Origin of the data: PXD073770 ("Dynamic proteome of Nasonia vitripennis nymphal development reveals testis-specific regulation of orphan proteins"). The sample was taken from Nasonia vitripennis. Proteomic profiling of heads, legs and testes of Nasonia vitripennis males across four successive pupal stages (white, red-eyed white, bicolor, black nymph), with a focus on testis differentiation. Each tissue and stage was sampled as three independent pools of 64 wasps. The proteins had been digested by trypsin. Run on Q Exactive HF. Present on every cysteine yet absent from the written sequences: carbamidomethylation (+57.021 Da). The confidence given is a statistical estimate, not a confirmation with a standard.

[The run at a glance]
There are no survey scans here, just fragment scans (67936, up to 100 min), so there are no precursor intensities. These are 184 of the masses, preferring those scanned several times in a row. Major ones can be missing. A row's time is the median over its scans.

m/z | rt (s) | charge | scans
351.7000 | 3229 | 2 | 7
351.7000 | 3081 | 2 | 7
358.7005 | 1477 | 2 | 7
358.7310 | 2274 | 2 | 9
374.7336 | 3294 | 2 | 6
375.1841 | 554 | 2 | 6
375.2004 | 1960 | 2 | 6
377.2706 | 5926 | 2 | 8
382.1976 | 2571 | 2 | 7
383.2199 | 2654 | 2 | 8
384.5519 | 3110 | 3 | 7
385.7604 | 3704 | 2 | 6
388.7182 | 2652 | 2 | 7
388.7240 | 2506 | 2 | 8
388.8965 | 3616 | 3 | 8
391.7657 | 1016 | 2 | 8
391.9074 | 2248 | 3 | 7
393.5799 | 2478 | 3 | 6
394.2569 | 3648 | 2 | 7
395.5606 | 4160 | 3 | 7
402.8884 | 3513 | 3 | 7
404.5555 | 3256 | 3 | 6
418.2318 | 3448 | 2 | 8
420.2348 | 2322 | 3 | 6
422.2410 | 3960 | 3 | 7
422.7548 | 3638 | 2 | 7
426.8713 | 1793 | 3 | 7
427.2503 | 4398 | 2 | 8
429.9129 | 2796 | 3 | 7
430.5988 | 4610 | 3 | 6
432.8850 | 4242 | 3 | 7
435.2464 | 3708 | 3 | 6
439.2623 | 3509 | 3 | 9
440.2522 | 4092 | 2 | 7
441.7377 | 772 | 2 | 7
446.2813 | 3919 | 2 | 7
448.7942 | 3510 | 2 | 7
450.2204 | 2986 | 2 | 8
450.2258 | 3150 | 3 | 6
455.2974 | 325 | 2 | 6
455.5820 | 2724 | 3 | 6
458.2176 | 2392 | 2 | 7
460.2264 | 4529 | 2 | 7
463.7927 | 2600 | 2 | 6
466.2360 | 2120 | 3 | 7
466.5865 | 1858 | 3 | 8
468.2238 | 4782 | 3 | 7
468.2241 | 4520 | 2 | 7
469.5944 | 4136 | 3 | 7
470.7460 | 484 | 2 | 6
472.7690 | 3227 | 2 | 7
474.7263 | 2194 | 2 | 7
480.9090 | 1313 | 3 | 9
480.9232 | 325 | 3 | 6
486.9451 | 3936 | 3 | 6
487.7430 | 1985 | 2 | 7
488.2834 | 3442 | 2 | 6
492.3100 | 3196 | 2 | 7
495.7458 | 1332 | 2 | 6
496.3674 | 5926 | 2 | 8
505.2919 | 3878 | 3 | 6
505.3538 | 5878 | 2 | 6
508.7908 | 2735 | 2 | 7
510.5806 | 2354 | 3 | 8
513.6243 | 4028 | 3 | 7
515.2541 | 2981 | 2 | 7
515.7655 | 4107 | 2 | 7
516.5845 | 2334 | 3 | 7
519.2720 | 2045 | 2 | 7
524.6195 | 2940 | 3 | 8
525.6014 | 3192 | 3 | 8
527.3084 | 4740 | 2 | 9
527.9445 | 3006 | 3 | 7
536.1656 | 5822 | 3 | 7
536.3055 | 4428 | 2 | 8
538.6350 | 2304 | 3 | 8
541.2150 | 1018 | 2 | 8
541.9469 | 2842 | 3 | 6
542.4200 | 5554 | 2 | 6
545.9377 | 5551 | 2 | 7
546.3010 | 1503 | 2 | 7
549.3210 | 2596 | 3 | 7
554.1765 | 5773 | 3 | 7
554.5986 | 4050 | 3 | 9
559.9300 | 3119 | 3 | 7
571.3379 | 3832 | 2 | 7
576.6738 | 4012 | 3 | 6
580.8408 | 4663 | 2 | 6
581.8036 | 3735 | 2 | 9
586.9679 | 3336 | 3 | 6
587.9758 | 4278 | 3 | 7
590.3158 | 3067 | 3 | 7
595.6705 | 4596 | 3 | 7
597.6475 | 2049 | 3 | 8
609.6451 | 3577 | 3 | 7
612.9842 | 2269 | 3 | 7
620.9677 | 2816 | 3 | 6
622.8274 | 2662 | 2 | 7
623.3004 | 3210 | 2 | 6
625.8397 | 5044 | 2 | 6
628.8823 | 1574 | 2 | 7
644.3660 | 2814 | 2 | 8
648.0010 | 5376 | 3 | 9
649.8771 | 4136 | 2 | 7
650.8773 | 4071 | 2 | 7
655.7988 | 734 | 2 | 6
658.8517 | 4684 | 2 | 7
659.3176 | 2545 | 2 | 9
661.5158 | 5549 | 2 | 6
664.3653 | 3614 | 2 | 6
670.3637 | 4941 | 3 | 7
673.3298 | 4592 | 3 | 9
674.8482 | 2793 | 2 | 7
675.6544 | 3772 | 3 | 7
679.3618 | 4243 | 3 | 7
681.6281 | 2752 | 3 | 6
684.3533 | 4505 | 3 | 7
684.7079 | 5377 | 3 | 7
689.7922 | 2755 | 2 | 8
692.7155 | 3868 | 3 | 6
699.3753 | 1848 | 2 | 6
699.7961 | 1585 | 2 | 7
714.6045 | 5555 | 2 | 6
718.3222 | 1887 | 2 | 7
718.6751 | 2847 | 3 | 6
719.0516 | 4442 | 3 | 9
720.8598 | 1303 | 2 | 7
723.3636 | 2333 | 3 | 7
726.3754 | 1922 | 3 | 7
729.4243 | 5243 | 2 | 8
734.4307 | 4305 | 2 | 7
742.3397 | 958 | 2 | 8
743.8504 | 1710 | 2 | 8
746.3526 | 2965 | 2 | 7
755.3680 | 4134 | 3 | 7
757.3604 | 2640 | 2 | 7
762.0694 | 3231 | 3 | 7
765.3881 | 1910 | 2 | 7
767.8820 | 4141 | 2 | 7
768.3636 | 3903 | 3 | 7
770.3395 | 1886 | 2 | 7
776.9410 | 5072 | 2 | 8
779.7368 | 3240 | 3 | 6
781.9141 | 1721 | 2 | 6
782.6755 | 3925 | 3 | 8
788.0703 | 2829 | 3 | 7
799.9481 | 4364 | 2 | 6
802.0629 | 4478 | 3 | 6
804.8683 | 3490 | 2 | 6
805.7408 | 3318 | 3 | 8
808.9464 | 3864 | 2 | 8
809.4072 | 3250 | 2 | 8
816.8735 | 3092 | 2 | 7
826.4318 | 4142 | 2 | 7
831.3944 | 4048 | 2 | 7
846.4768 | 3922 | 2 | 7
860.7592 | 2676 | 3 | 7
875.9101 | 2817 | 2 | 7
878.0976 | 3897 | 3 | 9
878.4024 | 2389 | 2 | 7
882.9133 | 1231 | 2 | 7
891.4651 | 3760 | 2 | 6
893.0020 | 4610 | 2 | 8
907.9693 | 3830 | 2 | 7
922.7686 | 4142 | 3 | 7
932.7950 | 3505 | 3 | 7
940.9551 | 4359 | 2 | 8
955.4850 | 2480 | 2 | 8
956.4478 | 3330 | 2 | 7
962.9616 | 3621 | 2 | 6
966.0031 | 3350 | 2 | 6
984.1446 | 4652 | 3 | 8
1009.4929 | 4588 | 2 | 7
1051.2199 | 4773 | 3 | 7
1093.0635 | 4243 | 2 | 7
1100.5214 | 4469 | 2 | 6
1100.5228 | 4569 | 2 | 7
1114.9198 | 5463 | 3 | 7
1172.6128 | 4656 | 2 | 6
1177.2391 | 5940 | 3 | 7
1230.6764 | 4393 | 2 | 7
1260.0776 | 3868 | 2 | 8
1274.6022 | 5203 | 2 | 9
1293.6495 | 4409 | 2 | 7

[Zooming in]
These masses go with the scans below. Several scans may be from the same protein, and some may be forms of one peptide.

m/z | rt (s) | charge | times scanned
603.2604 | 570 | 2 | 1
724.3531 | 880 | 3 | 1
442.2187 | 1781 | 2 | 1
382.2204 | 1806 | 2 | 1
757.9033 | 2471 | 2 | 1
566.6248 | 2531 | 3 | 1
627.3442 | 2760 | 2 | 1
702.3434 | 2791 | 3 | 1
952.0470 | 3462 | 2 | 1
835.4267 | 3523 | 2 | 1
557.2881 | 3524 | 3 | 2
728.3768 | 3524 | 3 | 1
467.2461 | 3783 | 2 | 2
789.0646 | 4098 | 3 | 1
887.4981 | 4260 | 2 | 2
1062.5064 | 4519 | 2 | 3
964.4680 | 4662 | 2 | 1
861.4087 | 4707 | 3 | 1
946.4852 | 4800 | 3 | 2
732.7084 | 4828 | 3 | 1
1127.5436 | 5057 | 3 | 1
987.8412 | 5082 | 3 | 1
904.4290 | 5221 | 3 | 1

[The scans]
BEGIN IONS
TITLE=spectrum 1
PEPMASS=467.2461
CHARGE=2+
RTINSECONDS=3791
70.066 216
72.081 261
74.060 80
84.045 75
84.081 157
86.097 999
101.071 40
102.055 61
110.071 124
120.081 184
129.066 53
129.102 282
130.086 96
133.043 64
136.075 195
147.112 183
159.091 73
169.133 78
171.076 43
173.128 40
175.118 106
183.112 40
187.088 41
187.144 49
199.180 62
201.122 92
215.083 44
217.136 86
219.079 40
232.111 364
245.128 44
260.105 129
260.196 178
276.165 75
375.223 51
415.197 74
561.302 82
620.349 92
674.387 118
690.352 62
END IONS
Potential peptides:
- CVIWDLK [99%]
Source protein: Protein transport protein Sec31A (A0A7M7PZU5)
Marked peaks: y1 +K = 147.112 | y2 +L = 260.196 | y3 +D = 375.223 | y4 +W = 561.302 | y5 +I = 674.387 | b2 +CV = 260.105 | y1-H2O = 129.102 | y1-NH3 = 130.086 | a1 = 133.043 | a2 = 232.111 | internal IWD = 415.197 | Imm-V = 72.081 | Imm-K-NH3 = 84.081 | Imm-L/I = 86.097 | Imm-W = 159.091

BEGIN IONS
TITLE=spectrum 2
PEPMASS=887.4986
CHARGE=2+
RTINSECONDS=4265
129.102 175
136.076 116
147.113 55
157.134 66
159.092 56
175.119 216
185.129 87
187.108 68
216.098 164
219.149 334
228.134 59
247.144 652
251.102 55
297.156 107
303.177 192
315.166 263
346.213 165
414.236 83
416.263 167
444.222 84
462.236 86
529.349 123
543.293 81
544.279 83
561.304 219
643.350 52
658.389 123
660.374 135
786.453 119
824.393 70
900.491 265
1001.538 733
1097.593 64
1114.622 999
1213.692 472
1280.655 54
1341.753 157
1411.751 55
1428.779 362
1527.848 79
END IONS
Potential peptides:
- VFVSQVITNQELIQR [99%]
Source protein: Protein transport protein Sec31A (A0A7M7PZU5)
Marked peaks: y1 +R = 175.119 | y2 +Q = 303.177 | y3 +I = 416.263 | y4 +L = 529.349 | y5 +E = 658.389 | y6 +Q = 786.453 | y7 +N = 900.491 | y8 +T = 1001.538 | y9 +I = 1114.622 | y10 +V = 1213.692 | y11 +Q = 1341.753 | y12 +S = 1428.779 | y13 +V = 1527.848 | b2 +VF = 247.144 | b3 +V = 346.213 | b5 +SQ = 561.304 | b6 +V = 660.374 | y9-NH3 = 1097.593 | y12-NH3 = 1411.751 | b5-H2O = 543.293 | b5-NH3 = 544.279 | b6-NH3 = 643.350 | a2 = 219.149 | internal VS = 187.108 | internal SQ = 216.098 | internal QV = 228.134 | internal VSQ-H2O = 297.156 | internal VSQ = 315.166 | internal VSQV = 414.236 | internal FVSQ = 462.236

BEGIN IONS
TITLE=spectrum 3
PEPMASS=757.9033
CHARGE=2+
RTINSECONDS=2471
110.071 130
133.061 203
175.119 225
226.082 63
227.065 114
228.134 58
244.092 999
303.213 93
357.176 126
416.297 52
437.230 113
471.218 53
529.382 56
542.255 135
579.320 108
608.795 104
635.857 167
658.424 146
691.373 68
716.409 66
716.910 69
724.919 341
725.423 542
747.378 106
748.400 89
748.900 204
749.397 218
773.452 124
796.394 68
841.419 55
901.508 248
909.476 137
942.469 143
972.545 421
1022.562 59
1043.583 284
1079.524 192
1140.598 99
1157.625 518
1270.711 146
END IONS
Potential peptides:
- DQINAAQDELIKR as its M+1 isotope [90%]
Source protein: Fructose-bisphosphate aldolase (100118253, A0A7M6UVM6)
Marked peaks: y1 +R = 175.119 | y2 +K = 303.213 | y3 +I = 416.297 | y4 +L = 529.382 | y5 +E = 658.424 | y6 +D = 773.452 | y7 +Q = 901.508 | y8 +A = 972.545 | y9 +A = 1043.583 | y10 +N = 1157.625 | y10^2 = 579.320 | y11 +I = 1270.711 | y11^2 = 635.857 | b2 +DQ = 244.092 | b3 +I = 357.176 | b4 +N = 471.218 | b5 +A = 542.255 | y10-NH3 = 1140.598 | y12-NH3^2 = 691.373 | b2-H2O = 226.082 | b2-NH3 = 227.065 | parent-H2O^2 = 748.400 | internal IN = 228.134 | parent-H2O^2 M+1 = 748.900 | parent-H2O^2 M+2 = 749.397

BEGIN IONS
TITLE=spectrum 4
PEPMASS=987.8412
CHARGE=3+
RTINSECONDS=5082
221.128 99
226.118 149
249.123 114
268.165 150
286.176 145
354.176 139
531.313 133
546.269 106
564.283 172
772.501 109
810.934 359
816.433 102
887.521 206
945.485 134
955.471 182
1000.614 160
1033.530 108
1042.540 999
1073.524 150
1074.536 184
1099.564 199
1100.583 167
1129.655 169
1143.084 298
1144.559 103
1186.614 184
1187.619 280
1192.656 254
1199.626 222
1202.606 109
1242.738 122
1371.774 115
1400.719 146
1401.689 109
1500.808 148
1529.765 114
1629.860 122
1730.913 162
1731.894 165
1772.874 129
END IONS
Potential peptides:
- LATFMISNPQQTEEELEIDLKAEIAK [99%]
Source protein: Eukaryotic translation initiation factor 3 subunit L (100114220, A0A7M7G384)
Marked peaks: y5 = 531.313 | y7 +LK = 772.501 | y8 +D = 887.521 | y9 +I = 1000.614 | y10 +E = 1129.655 | y11 +L = 1242.738 | y12 +E = 1371.774 | y13 +E = 1500.808 | y14 +E = 1629.860 | y15 +T = 1730.913 | y18^2 +PQQ = 1042.540 | y19^2 +N = 1099.564 | y20^2 +S = 1143.084 | y21^2 +I = 1199.626 | b3 +LAT = 286.176 | b5 +FM = 564.283 | y18-H2O^2 = 1033.530 | b3-H2O = 268.165 | b5-H2O = 546.269 | internal TF-CO = 221.128 | internal PQ = 226.118 | internal TF = 249.123 | internal PQQ = 354.176

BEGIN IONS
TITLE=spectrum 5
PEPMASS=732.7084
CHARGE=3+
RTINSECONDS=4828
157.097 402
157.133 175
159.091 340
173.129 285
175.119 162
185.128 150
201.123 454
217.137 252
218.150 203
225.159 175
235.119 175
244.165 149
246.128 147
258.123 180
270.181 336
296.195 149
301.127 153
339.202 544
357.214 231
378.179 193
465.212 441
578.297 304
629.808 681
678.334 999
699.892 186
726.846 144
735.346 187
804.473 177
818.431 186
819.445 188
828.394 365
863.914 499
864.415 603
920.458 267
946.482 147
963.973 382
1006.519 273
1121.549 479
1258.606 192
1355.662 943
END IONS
Potential peptides:
- GVLSIAWNPHDSDLLLSCAK [99%]
Source protein: Protein transport protein Sec31A (A0A7M7PZU5)
Marked peaks: y2 +AK = 218.150 | y3 +C = 378.179 | y4 +S = 465.212 | y5 +L = 578.297 | y9 = 1006.519 | y10 +D = 1121.549 | y11 +H = 1258.606 | y11^2 = 629.808 | y12 +P = 1355.662 | y12^2 = 678.334 | y14^2 +WN = 828.394 | y15^2 +A = 863.914 | y16^2 +I = 920.458 | y17^2 +S = 963.973 | b2 +GV = 157.097 | b3 +L = 270.181 | b4 +S = 357.214 | y2-NH3 = 201.123 | y13-NH3^2 = 726.846 | b4-H2O = 339.202 | internal IA-CO = 157.133 | internal IA = 185.128 | internal PH = 235.119 | internal AW = 258.123 | internal WN = 301.127 | Imm-W = 159.091 | y15^2 M+1 = 864.415

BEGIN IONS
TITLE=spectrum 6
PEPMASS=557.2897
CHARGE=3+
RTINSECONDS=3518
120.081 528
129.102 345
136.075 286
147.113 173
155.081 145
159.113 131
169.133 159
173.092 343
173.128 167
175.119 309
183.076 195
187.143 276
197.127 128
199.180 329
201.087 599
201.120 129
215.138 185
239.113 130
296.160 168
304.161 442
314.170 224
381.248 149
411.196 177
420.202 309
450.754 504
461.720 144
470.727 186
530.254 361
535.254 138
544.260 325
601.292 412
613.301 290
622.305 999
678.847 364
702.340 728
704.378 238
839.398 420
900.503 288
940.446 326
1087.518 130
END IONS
Potential peptides:
- EALIGVFTHTAPEER [99%]
Source protein: Protein transport protein Sec31A (A0A7M7PZU5)
Marked peaks: y1 +R = 175.119 | y2 +E = 304.161 | y4 +PE = 530.254 | y5 +A = 601.292 | y6 +T = 702.340 | y7 +H = 839.398 | y7^2 = 420.202 | y8 +T = 940.446 | y8^2 = 470.727 | y9 +F = 1087.518 | y9^2 = 544.260 | y11^2 +GV = 622.305 | y12^2 +I = 678.847 | b2 +EA = 201.087 | b3 +L = 314.170 | y7-H2O^2 = 411.196 | y8-H2O^2 = 461.720 | y9-H2O^2 = 535.254 | y11-H2O^2 = 613.301 | b2-H2O = 183.076 | b3-H2O = 296.160 | a2 = 173.092 | internal TH = 239.113 | Imm-F = 120.081

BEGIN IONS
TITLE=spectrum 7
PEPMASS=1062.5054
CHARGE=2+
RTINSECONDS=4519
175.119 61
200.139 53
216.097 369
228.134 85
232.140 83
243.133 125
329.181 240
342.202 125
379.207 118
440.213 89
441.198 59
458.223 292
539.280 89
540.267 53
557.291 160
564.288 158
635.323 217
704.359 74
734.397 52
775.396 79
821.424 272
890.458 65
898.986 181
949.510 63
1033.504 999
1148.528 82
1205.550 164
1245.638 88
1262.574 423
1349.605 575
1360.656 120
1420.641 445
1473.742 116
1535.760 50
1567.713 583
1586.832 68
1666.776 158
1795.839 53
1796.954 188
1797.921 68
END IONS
Potential peptides:
- SQLEVFASGGDPDSVAGQFGR [99%]
Source protein: Eukaryotic translation initiation factor 3 subunit L (100114220, A0A7M7G384)
Marked peaks: y1 +R = 175.119 | y2 +G = 232.140 | y3 +F = 379.207 | y5 +GQ = 564.288 | y6 +A = 635.323 | y7 +V = 734.397 | y8 +S = 821.424 | y10 +PD = 1033.504 | y11 +D = 1148.528 | y12 +G = 1205.550 | y13 +G = 1262.574 | y14 +S = 1349.605 | y15 +A = 1420.641 | y16 +F = 1567.713 | y17 +V = 1666.776 | b2 +SQ = 216.097 | b3 +L = 329.181 | b4 +E = 458.223 | b5 +V = 557.291 | b6 +F = 704.359 | b7 +A = 775.396 | b4-H2O = 440.213 | b4-NH3 = 441.198 | b5-H2O = 539.280 | b5-NH3 = 540.267 | internal LE = 243.133 | internal LEV = 342.202
Likely also present: NITPILLDQNINNMDKLR (2+, m/z 1063.08): b2 = 228.134 | y10 = 1245.638 | y11 = 1360.656 | y12 = 1473.742 | y13 = 1586.832 | y15 = 1796.954

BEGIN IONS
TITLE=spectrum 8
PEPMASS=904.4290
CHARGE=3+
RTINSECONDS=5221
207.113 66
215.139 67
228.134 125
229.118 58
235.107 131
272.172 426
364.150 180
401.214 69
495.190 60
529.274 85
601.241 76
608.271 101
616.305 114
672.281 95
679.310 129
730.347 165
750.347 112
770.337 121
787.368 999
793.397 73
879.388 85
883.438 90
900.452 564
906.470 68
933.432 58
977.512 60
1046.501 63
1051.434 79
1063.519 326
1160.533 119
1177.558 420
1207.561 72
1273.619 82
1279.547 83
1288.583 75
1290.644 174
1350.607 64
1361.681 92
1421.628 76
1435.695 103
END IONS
Potential peptides:
- YAEMLAAEGDLDAALNYLGNSQEPR [99%]
Source protein: Protein transport protein Sec31A (A0A7M7PZU5)
Marked peaks: y2 +PR = 272.172 | y3 +E = 401.214 | y4 +Q = 529.274 | y5 +S = 616.305 | y6 +N = 730.347 | y7 +G = 787.368 | y8 +L = 900.452 | y9 +Y = 1063.519 | y10 +N = 1177.558 | y11 +L = 1290.644 | y12 +A = 1361.681 | b2 +YA = 235.107 | b3 +E = 364.150 | b4 +M = 495.190 | b5 +L = 608.271 | b6 +A = 679.310 | b7 +A = 750.347 | b8 +E = 879.388 | b10 +GD = 1051.434 | b12 +LD = 1279.547 | b14 +AA = 1421.628 | y7-NH3 = 770.337 | y10-NH3 = 1160.533 | y11-NH3 = 1273.619 | a2 = 207.113 | internal LN = 228.134 | internal DL = 229.118

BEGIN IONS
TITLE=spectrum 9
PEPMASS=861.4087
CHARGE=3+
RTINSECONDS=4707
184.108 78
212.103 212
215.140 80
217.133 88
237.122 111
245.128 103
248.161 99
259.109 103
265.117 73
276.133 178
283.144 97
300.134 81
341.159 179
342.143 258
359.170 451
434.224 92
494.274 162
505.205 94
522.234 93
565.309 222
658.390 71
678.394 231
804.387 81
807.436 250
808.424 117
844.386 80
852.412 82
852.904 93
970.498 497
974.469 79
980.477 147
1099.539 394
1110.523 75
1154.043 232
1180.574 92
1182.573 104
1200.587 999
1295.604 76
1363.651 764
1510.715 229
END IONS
Potential peptides:
- FQSGSELDFYIDHDMIHIADTK [90%]
Source protein: Eukaryotic translation initiation factor 3 subunit L (100114220, A0A7M7G384)
Marked peaks: y2 +TK = 248.161 | y4 +AD = 434.224 | y10 = 1180.574 | y11 +D = 1295.604 | y20^2 = 1154.043 | b2 +FQ = 276.133 | b19^2 = 1110.523 | b2-NH3 = 259.109

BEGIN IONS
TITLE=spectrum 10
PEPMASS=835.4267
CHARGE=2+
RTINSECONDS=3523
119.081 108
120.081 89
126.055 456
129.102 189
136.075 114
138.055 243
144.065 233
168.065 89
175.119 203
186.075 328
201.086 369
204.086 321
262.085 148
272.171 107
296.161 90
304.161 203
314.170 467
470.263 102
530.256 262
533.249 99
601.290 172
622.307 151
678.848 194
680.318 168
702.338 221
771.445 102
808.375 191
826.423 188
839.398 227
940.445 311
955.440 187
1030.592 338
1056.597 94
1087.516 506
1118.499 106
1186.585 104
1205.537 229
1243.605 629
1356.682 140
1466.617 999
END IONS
The same neutral mass as scan 6, in a different charge state and at about the same time. Recurring here: scan 6's y4, y5, y6, y7, y8, y9, y11^2 and y12^2.
Potential peptides:
- EALIGVFTHTAPEER [90%]
Source protein: Protein transport protein Sec31A (A0A7M7PZU5)
Marked peaks: y1 +R = 175.119 | y2 +E = 304.161 | y4 +PE = 530.256 | y5 +A = 601.290 | y6 +T = 702.338 | y7 +H = 839.398 | y8 +T = 940.445 | y9 +F = 1087.516 | y10 +V = 1186.585 | y11 +G = 1243.605 | y11^2 = 622.307 | y12 +I = 1356.682 | y12^2 = 678.848 | b2 +EA = 201.086 | b3 +L = 314.170 | b3-H2O = 296.161 | parent-H2O^2 = 826.423 | Imm-F = 120.081

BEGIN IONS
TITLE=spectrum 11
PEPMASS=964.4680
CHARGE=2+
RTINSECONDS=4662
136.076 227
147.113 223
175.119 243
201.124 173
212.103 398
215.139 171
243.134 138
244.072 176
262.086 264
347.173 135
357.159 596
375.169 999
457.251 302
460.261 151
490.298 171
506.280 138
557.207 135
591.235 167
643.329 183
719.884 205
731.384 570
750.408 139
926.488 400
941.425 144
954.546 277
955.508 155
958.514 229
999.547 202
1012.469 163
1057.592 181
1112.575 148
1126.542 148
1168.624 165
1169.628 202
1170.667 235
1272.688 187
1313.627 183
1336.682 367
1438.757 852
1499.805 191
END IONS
Potential peptides:
- GEEPDTEIVNLPGAPFSR [90%]
Source protein: MATH domain-containing protein (A0A7M7QE90)
Marked peaks: y1 +R = 175.119 | y4 +PFS = 506.280 | y7 +PGA = 731.384 | y9 +NL = 958.514 | y10 +V = 1057.592 | y11 +I = 1170.667

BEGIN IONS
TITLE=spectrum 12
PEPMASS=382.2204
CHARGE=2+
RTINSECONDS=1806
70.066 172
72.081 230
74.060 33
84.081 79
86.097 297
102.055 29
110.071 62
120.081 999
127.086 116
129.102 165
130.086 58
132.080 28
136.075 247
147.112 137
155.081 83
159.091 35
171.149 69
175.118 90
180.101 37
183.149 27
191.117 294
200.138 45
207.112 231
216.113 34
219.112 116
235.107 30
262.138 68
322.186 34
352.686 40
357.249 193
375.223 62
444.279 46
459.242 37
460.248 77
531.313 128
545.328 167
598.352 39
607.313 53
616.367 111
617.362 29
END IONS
Potential peptides:
- FATSPLK [99%]
Source protein: Protein transport protein Sec31A (A0A7M7PZU5)
Marked peaks: y1 +K = 147.112 | y3 +PL = 357.249 | y4 +S = 444.279 | y5 +T = 545.328 | y6 +A = 616.367 | b2 +FA = 219.112 | y1-H2O = 129.102 | y1-NH3 = 130.086 | y6-H2O = 598.352 | a2 = 191.117 | Imm-P = 70.066 | Imm-T = 74.060 | Imm-K-NH3 = 84.081 | Imm-L/I = 86.097 | Imm-F = 120.081

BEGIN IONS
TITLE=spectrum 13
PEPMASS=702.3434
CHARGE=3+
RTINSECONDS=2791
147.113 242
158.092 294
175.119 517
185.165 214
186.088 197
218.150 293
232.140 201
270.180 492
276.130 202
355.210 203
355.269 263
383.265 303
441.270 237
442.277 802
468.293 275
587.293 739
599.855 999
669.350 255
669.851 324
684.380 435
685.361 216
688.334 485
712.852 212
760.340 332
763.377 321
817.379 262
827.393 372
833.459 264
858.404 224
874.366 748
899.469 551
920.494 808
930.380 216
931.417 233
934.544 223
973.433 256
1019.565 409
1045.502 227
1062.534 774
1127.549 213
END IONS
Potential peptides:
- NAPYQNQNIYSQNQPLGR [90%]
Source protein: Protein transport protein Sec31A (A0A7M7PZU5)
Marked peaks: y1 +R = 175.119 | y2 +G = 232.140 | y4 +PL = 442.277 | y6 +NQ = 684.380 | y8 +SQ = 899.469 | y9 +Y = 1062.534 | b2 +NA = 186.088 | y9-NH3 = 1045.502 | a2 = 158.092

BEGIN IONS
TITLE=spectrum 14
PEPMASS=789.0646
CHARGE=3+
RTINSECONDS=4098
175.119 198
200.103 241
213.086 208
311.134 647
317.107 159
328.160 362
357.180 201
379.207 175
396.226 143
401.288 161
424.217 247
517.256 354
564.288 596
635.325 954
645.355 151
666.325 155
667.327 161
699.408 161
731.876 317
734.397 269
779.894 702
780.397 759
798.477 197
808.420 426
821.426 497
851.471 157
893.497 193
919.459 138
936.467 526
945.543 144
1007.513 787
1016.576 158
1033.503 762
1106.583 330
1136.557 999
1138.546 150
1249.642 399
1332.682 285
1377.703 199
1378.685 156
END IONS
Against scan 7, this peptide measures about 241.18 Da heavier. Shared peaks include that scan's y1, y3, y5, y6, y7, y8 and y10. Moved by the same mass: scan 7's b4 to 699.408 (b6 here), b5 to 798.477 (b7 here), b6 to 945.543 (b8 here), b7 to 1016.576 (b9 here).
Potential peptides:
- IKSQLEVFASGGDPDSVAGQFGR [99%]
Source protein: Eukaryotic translation initiation factor 3 subunit L (100114220, A0A7M7G384)
Marked peaks: y1 +R = 175.119 | y3 +FG = 379.207 | y5 +GQ = 564.288 | y6 +A = 635.325 | y7 +V = 734.397 | y8 +S = 821.426 | y9 +D = 936.467 | y10 +P = 1033.503 | y10^2 = 517.256 | b6 = 699.408 | b7 +V = 798.477 | b8 +F = 945.543 | b9 +A = 1016.576 | b13 = 1332.682 | internal SGGD = 317.107
Likely also present: QAQIEAQYEDLLR (2+, m/z 788.90): b2 = 200.103 | b3 = 328.160 | y3 = 401.288 | y5 = 645.355 | y6 = 808.420 | y8 = 1007.513 | y9 = 1136.557 | y10 = 1249.642 | y11 = 1377.703

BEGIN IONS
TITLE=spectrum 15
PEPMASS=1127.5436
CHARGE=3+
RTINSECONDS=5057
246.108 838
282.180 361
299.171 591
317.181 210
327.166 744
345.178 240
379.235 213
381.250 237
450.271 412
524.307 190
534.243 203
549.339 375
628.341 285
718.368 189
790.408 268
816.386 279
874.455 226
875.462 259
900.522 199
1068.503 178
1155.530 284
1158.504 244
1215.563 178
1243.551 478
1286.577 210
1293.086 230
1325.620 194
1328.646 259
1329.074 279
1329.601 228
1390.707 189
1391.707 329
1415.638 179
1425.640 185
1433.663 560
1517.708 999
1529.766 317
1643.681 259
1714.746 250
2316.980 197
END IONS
Potential peptides:
- SGTVPAPLAVGLGAACELANNEMSYDHEYITK as its M+2 isotope [90%]
Source protein: cysteine desulfurase (A0A7M7HIK6)
Marked peaks: y4 = 524.307 | y6 +HE = 790.408 | y8 +YD = 1068.503 | y9 +S = 1155.530 | y10 +M = 1286.577 | y11 +E = 1415.638 | y13 +NN = 1643.681 | y14 +A = 1714.746 | y20^2 = 1158.504 | y22^2 +GL = 1243.551 | y23^2 +V = 1293.086 | y26^2 +PLA = 1433.663 | y28^2 +PA = 1517.708 | b3 +SGT = 246.108 | b4 +V = 345.178 | b4-H2O = 327.166 | a4 = 317.181 | internal APL = 282.180 | internal LAN = 299.171 | internal PAPL = 379.235 | internal PLAV = 381.250 | internal PAPLA = 450.271 | internal PAPLAV = 549.339

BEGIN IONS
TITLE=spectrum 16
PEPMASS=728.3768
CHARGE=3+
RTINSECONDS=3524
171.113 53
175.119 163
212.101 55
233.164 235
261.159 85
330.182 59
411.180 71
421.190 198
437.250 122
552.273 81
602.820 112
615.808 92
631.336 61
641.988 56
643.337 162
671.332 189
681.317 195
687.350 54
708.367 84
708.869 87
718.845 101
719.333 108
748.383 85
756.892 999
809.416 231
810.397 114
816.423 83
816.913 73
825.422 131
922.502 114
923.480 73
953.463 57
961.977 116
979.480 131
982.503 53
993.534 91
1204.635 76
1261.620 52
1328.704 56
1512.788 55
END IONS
Potential peptides:
- FLCLHPPNPNAIKEDYVR [99%]
Source protein: Eukaryotic translation initiation factor 3 subunit L (100114220, A0A7M7G384)
Marked peaks: y1 +R = 175.119 | y3 +YV = 437.250 | y4 +D = 552.273 | y5 +E = 681.317 | y6 +K = 809.416 | y7 +I = 922.502 | y8 +A = 993.534 | y10 +PN = 1204.635 | y10^2 = 602.820 | y12^2 +PN = 708.367 | y13 +P = 1512.788 | y13^2 = 756.892 | y14^2 +H = 825.422 | y16^2 +CL = 961.977 | b2 +FL = 261.159 | b3 +C = 421.190 | b5 +LH = 671.332 | b8 +PPN = 979.480 | b11 +PNA = 1261.620 | b14^2 +IKE = 816.423 | y13-NH3^2 = 748.383 | y14-NH3^2 = 816.913 | y16-NH3^2 = 953.463 | a2 = 233.164 | a5 = 643.337 | internal PN = 212.101 | internal CLH = 411.180 | y12^2 M+1 = 708.869

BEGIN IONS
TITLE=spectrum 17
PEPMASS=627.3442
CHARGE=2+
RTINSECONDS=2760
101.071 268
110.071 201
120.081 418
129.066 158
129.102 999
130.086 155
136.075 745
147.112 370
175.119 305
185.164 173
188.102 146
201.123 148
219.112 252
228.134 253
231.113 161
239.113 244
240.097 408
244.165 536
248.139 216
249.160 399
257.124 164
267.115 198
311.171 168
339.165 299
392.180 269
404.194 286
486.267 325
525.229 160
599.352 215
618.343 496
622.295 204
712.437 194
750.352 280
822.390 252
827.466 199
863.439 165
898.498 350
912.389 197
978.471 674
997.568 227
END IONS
Potential peptides:
- QQVADLIGANPK [99%]
Source protein: cysteine desulfurase (A0A7M7HIK6)
Marked peaks: y1 +K = 147.112 | y2 +P = 244.165 | y5 +GAN = 486.267 | y6 +I = 599.352 | y7 +L = 712.437 | y8 +D = 827.466 | y9 +A = 898.498 | y10 +V = 997.568 | b2 +QQ = 257.124 | y1-H2O = 129.102 | y1-NH3 = 130.086 | b2-H2O = 239.113 | b2-NH3 = 240.097 | b3-NH3 = 339.165 | b5-NH3 = 525.229 | a1 = 101.071 | parent-H2O^2 = 618.343

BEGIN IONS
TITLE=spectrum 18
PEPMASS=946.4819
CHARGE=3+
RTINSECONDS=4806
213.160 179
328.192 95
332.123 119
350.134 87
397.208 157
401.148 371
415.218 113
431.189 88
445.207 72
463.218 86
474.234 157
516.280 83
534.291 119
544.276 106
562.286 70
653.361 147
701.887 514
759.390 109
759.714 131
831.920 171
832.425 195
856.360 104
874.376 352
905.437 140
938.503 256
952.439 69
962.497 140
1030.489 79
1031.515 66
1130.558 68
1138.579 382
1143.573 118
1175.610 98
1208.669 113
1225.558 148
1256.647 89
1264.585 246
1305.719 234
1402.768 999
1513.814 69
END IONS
Potential peptides:
- IVDSFPGMDPFTQPPPSAHTEAAAILK [90%]
Source protein: Protein transport protein Sec31A (A0A7M7PZU5)
Marked peaks: y12 = 1208.669 | y13 +P = 1305.719 | y13^2 = 653.361 | y14 +P = 1402.768 | y14^2 = 701.887 | y18^2 = 938.503 | y22^2 = 1138.579 | b2 +IV = 213.160 | b4 +DS = 415.218 | b5 +F = 562.286 | y15-NH3 = 1513.814 | b4-H2O = 397.208 | b5-H2O = 544.276 | a5 = 534.291 | internal DSF-H2O = 332.123 | internal DSF = 350.134 | internal PGMD = 401.148 | internal PFTQ = 474.234

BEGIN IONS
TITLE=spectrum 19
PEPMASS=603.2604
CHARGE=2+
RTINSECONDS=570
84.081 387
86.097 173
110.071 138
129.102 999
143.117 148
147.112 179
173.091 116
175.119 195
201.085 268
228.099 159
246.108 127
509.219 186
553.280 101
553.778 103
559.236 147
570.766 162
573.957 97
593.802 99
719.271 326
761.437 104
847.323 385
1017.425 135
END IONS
Potential peptides:
- STGLQCSHCR [99%]
Source protein: C2H2-type domain-containing protein (100117948, A0A7M7IPE9)
Marked peaks: y1 +R = 175.119 | y4 +SHC = 559.236 | y5 +C = 719.271 | y6 +Q = 847.323 | y8 +GL = 1017.425 | y8^2 = 509.219 | b3 +STG = 246.108 | b3-H2O = 228.099 | Imm-L/I = 86.097 | Imm-H = 110.071

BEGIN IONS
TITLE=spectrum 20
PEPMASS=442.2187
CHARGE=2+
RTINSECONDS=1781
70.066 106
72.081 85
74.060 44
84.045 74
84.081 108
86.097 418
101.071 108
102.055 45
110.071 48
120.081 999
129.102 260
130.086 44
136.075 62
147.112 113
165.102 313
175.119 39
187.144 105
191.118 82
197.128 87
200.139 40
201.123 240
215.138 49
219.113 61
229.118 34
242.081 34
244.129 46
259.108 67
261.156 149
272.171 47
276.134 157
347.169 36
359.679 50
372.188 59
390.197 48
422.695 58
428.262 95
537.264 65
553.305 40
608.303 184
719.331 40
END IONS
Potential peptides:
- FQAFENK [99%]
Source protein: Lysosome-associated membrane glycoprotein 5 (A0A7M7Q3K8)
Marked peaks: y1 +K = 147.112 | y2 +N = 261.156 | y3 +E = 390.197 | y4 +F = 537.264 | y5 +A = 608.303 | b2 +FQ = 276.134 | b3 +A = 347.169 | y1-H2O = 129.102 | y1-NH3 = 130.086 | y2-NH3 = 244.129 | y3-H2O = 372.188 | y6-NH3 = 719.331 | y6-H2O^2 = 359.679 | b2-NH3 = 259.108 | internal AF-CO = 191.118 | internal AF = 219.113 | Imm-E-H2O = 84.045 | Imm-K-NH3 = 84.081 | Imm-Q = 101.071 | Imm-E = 102.055 | Imm-F = 120.081

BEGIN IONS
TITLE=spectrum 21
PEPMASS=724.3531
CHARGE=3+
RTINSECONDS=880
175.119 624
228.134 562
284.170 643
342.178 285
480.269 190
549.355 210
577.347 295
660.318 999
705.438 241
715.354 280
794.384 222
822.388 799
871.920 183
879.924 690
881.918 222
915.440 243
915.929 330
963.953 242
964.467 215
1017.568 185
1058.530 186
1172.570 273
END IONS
Potential peptides:
- INNAGNSTNINHVNNNPHAR [90%]
Source protein: C2H2-type domain-containing protein (100117948, A0A7M7IPE9)
Marked peaks: y1 +R = 175.119 | y4 +PHA = 480.269 | y7 +NNN = 822.388 | y9 +HV = 1058.530 | y10 +N = 1172.570 | y14^2 = 794.384 | y16^2 +GN = 879.924 | y17^2 +A = 915.440 | b2 +IN = 228.134 | b3 +N = 342.178 | y18-NH3^2 = 963.953

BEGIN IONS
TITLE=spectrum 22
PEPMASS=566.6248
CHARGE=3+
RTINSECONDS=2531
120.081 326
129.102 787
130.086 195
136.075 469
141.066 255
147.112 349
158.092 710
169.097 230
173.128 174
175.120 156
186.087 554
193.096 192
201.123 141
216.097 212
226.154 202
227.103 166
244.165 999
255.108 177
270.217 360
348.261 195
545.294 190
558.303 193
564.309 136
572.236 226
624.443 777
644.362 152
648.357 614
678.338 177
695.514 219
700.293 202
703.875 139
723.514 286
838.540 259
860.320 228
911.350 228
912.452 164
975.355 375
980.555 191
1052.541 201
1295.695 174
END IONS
Potential peptides: unassigned

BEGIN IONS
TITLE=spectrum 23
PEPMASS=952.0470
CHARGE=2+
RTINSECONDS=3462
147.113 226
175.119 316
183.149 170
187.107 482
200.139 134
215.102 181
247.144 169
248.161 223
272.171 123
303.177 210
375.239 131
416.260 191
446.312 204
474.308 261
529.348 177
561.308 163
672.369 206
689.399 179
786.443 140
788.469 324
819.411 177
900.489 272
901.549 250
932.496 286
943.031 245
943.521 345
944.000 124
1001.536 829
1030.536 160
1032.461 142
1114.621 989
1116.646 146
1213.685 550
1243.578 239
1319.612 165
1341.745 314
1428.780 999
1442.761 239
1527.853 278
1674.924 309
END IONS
Potential peptides:
- KVFVSQVITNQELIQR as its M+1 isotope [99%]
Source protein: Protein transport protein Sec31A (A0A7M7PZU5)
Marked peaks: y1 +R = 175.119 | y2 +Q = 303.177 | y3 +I = 416.260 | y4 +L = 529.348 | y6 +QE = 786.443 | y7 +N = 900.489 | y8 +T = 1001.536 | y9 +I = 1114.621 | y10 +V = 1213.685 | y11 +Q = 1341.745 | y12 +S = 1428.780 | y13 +V = 1527.853 | y14 +F = 1674.924 | b3 +KVF = 375.239 | b4 +V = 474.308 | b6 +SQ = 689.399 | b7 +V = 788.469 | b8 +I = 901.549 | b10 +TN = 1116.646 | b6-NH3 = 672.369 | a4 = 446.312 | parent-NH3^2 = 943.031 | internal VS = 187.107 | internal VF = 247.144

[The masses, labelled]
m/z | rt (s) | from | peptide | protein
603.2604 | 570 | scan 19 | STGLQCSHCR | C2H2-type domain-containing protein (A0A7M7IPE9)
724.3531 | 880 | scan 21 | INNAGNSTNINHVNNNPHAR | C2H2-type domain-containing protein (A0A7M7IPE9)
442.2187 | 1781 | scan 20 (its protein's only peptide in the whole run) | FQAFENK | Lysosome-associated membrane glycoprotein 5 (A0A7M7Q3K8) (rests on one peptide)
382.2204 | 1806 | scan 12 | FATSPLK | Protein transport protein Sec31A (A0A7M7PZU5)
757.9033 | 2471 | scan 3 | DQINAAQDELIKR as its M+1 isotope | Fructose-bisphosphate aldolase (A0A7M6UVM6)
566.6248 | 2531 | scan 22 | unlabelled | -
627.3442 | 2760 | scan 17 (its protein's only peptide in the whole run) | QQVADLIGANPK | cysteine desulfurase (A0A7M7HIK6) (rests on one peptide)
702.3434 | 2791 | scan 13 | NAPYQNQNIYSQNQPLGR | Protein transport protein Sec31A (A0A7M7PZU5)
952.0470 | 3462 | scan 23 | KVFVSQVITNQELIQR as its M+1 isotope | Protein transport protein Sec31A (A0A7M7PZU5)
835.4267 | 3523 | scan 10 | EALIGVFTHTAPEER | Protein transport protein Sec31A (A0A7M7PZU5)
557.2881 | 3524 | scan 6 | EALIGVFTHTAPEER | Protein transport protein Sec31A (A0A7M7PZU5)
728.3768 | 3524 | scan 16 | FLCLHPPNPNAIKEDYVR | Eukaryotic translation initiation factor 3 subunit L (A0A7M7G384)
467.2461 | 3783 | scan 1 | CVIWDLK | Protein transport protein Sec31A (A0A7M7PZU5)
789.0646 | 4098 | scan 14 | IKSQLEVFASGGDPDSVAGQFGR | Eukaryotic translation initiation factor 3 subunit L (A0A7M7G384)
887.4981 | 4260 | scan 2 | VFVSQVITNQELIQR | Protein transport protein Sec31A (A0A7M7PZU5)
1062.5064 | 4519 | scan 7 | SQLEVFASGGDPDSVAGQFGR | Eukaryotic translation initiation factor 3 subunit L (A0A7M7G384)
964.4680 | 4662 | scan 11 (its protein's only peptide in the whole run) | GEEPDTEIVNLPGAPFSR | MATH domain-containing protein (A0A7M7QE90) (rests on one peptide)
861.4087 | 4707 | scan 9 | FQSGSELDFYIDHDMIHIADTK | Eukaryotic translation initiation factor 3 subunit L (A0A7M7G384)
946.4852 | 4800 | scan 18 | IVDSFPGMDPFTQPPPSAHTEAAAILK | Protein transport protein Sec31A (A0A7M7PZU5)
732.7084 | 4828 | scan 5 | GVLSIAWNPHDSDLLLSCAK | Protein transport protein Sec31A (A0A7M7PZU5)
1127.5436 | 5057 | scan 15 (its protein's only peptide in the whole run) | SGTVPAPLAVGLGAACELANNEMSYDHEYITK as its M+2 isotope | cysteine desulfurase (A0A7M7HIK6) (rests on one peptide)
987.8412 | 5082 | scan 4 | LATFMISNPQQTEEELEIDLKAEIAK | Eukaryotic translation initiation factor 3 subunit L (A0A7M7G384)
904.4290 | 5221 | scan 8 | YAEMLAAEGDLDAALNYLGNSQEPR | Protein transport protein Sec31A (A0A7M7PZU5)

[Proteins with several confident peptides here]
- Scans 1, 2, 5, 6, 8, 10, 12, 13, 18 and 23: 9 peptides of Protein transport protein Sec31A (A0A7M7PZU5). These scans cover residues 194-200, 249-255, 263-282, 353-379, 418-433, 646-660, 739-763 and 790-807 of its 1316 residues.
- Scans 4, 7, 9, 14 and 16: 5 peptides of Eukaryotic translation initiation factor 3 subunit L (100114220, A0A7M7G384). These scans cover residues 204-226, 385-402, 440-465 and 493-514 of its 542 residues.
- Scans 15 and 17: 2 peptides of cysteine desulfurase (A0A7M7HIK6). These scans cover residues 102-113 and 287-318 of its 451 residues.
- Scans 19 and 21: 2 peptides of C2H2-type domain-containing protein (100117948, A0A7M7IPE9). These scans cover residues 517-536 and 549-558 of its 605 residues.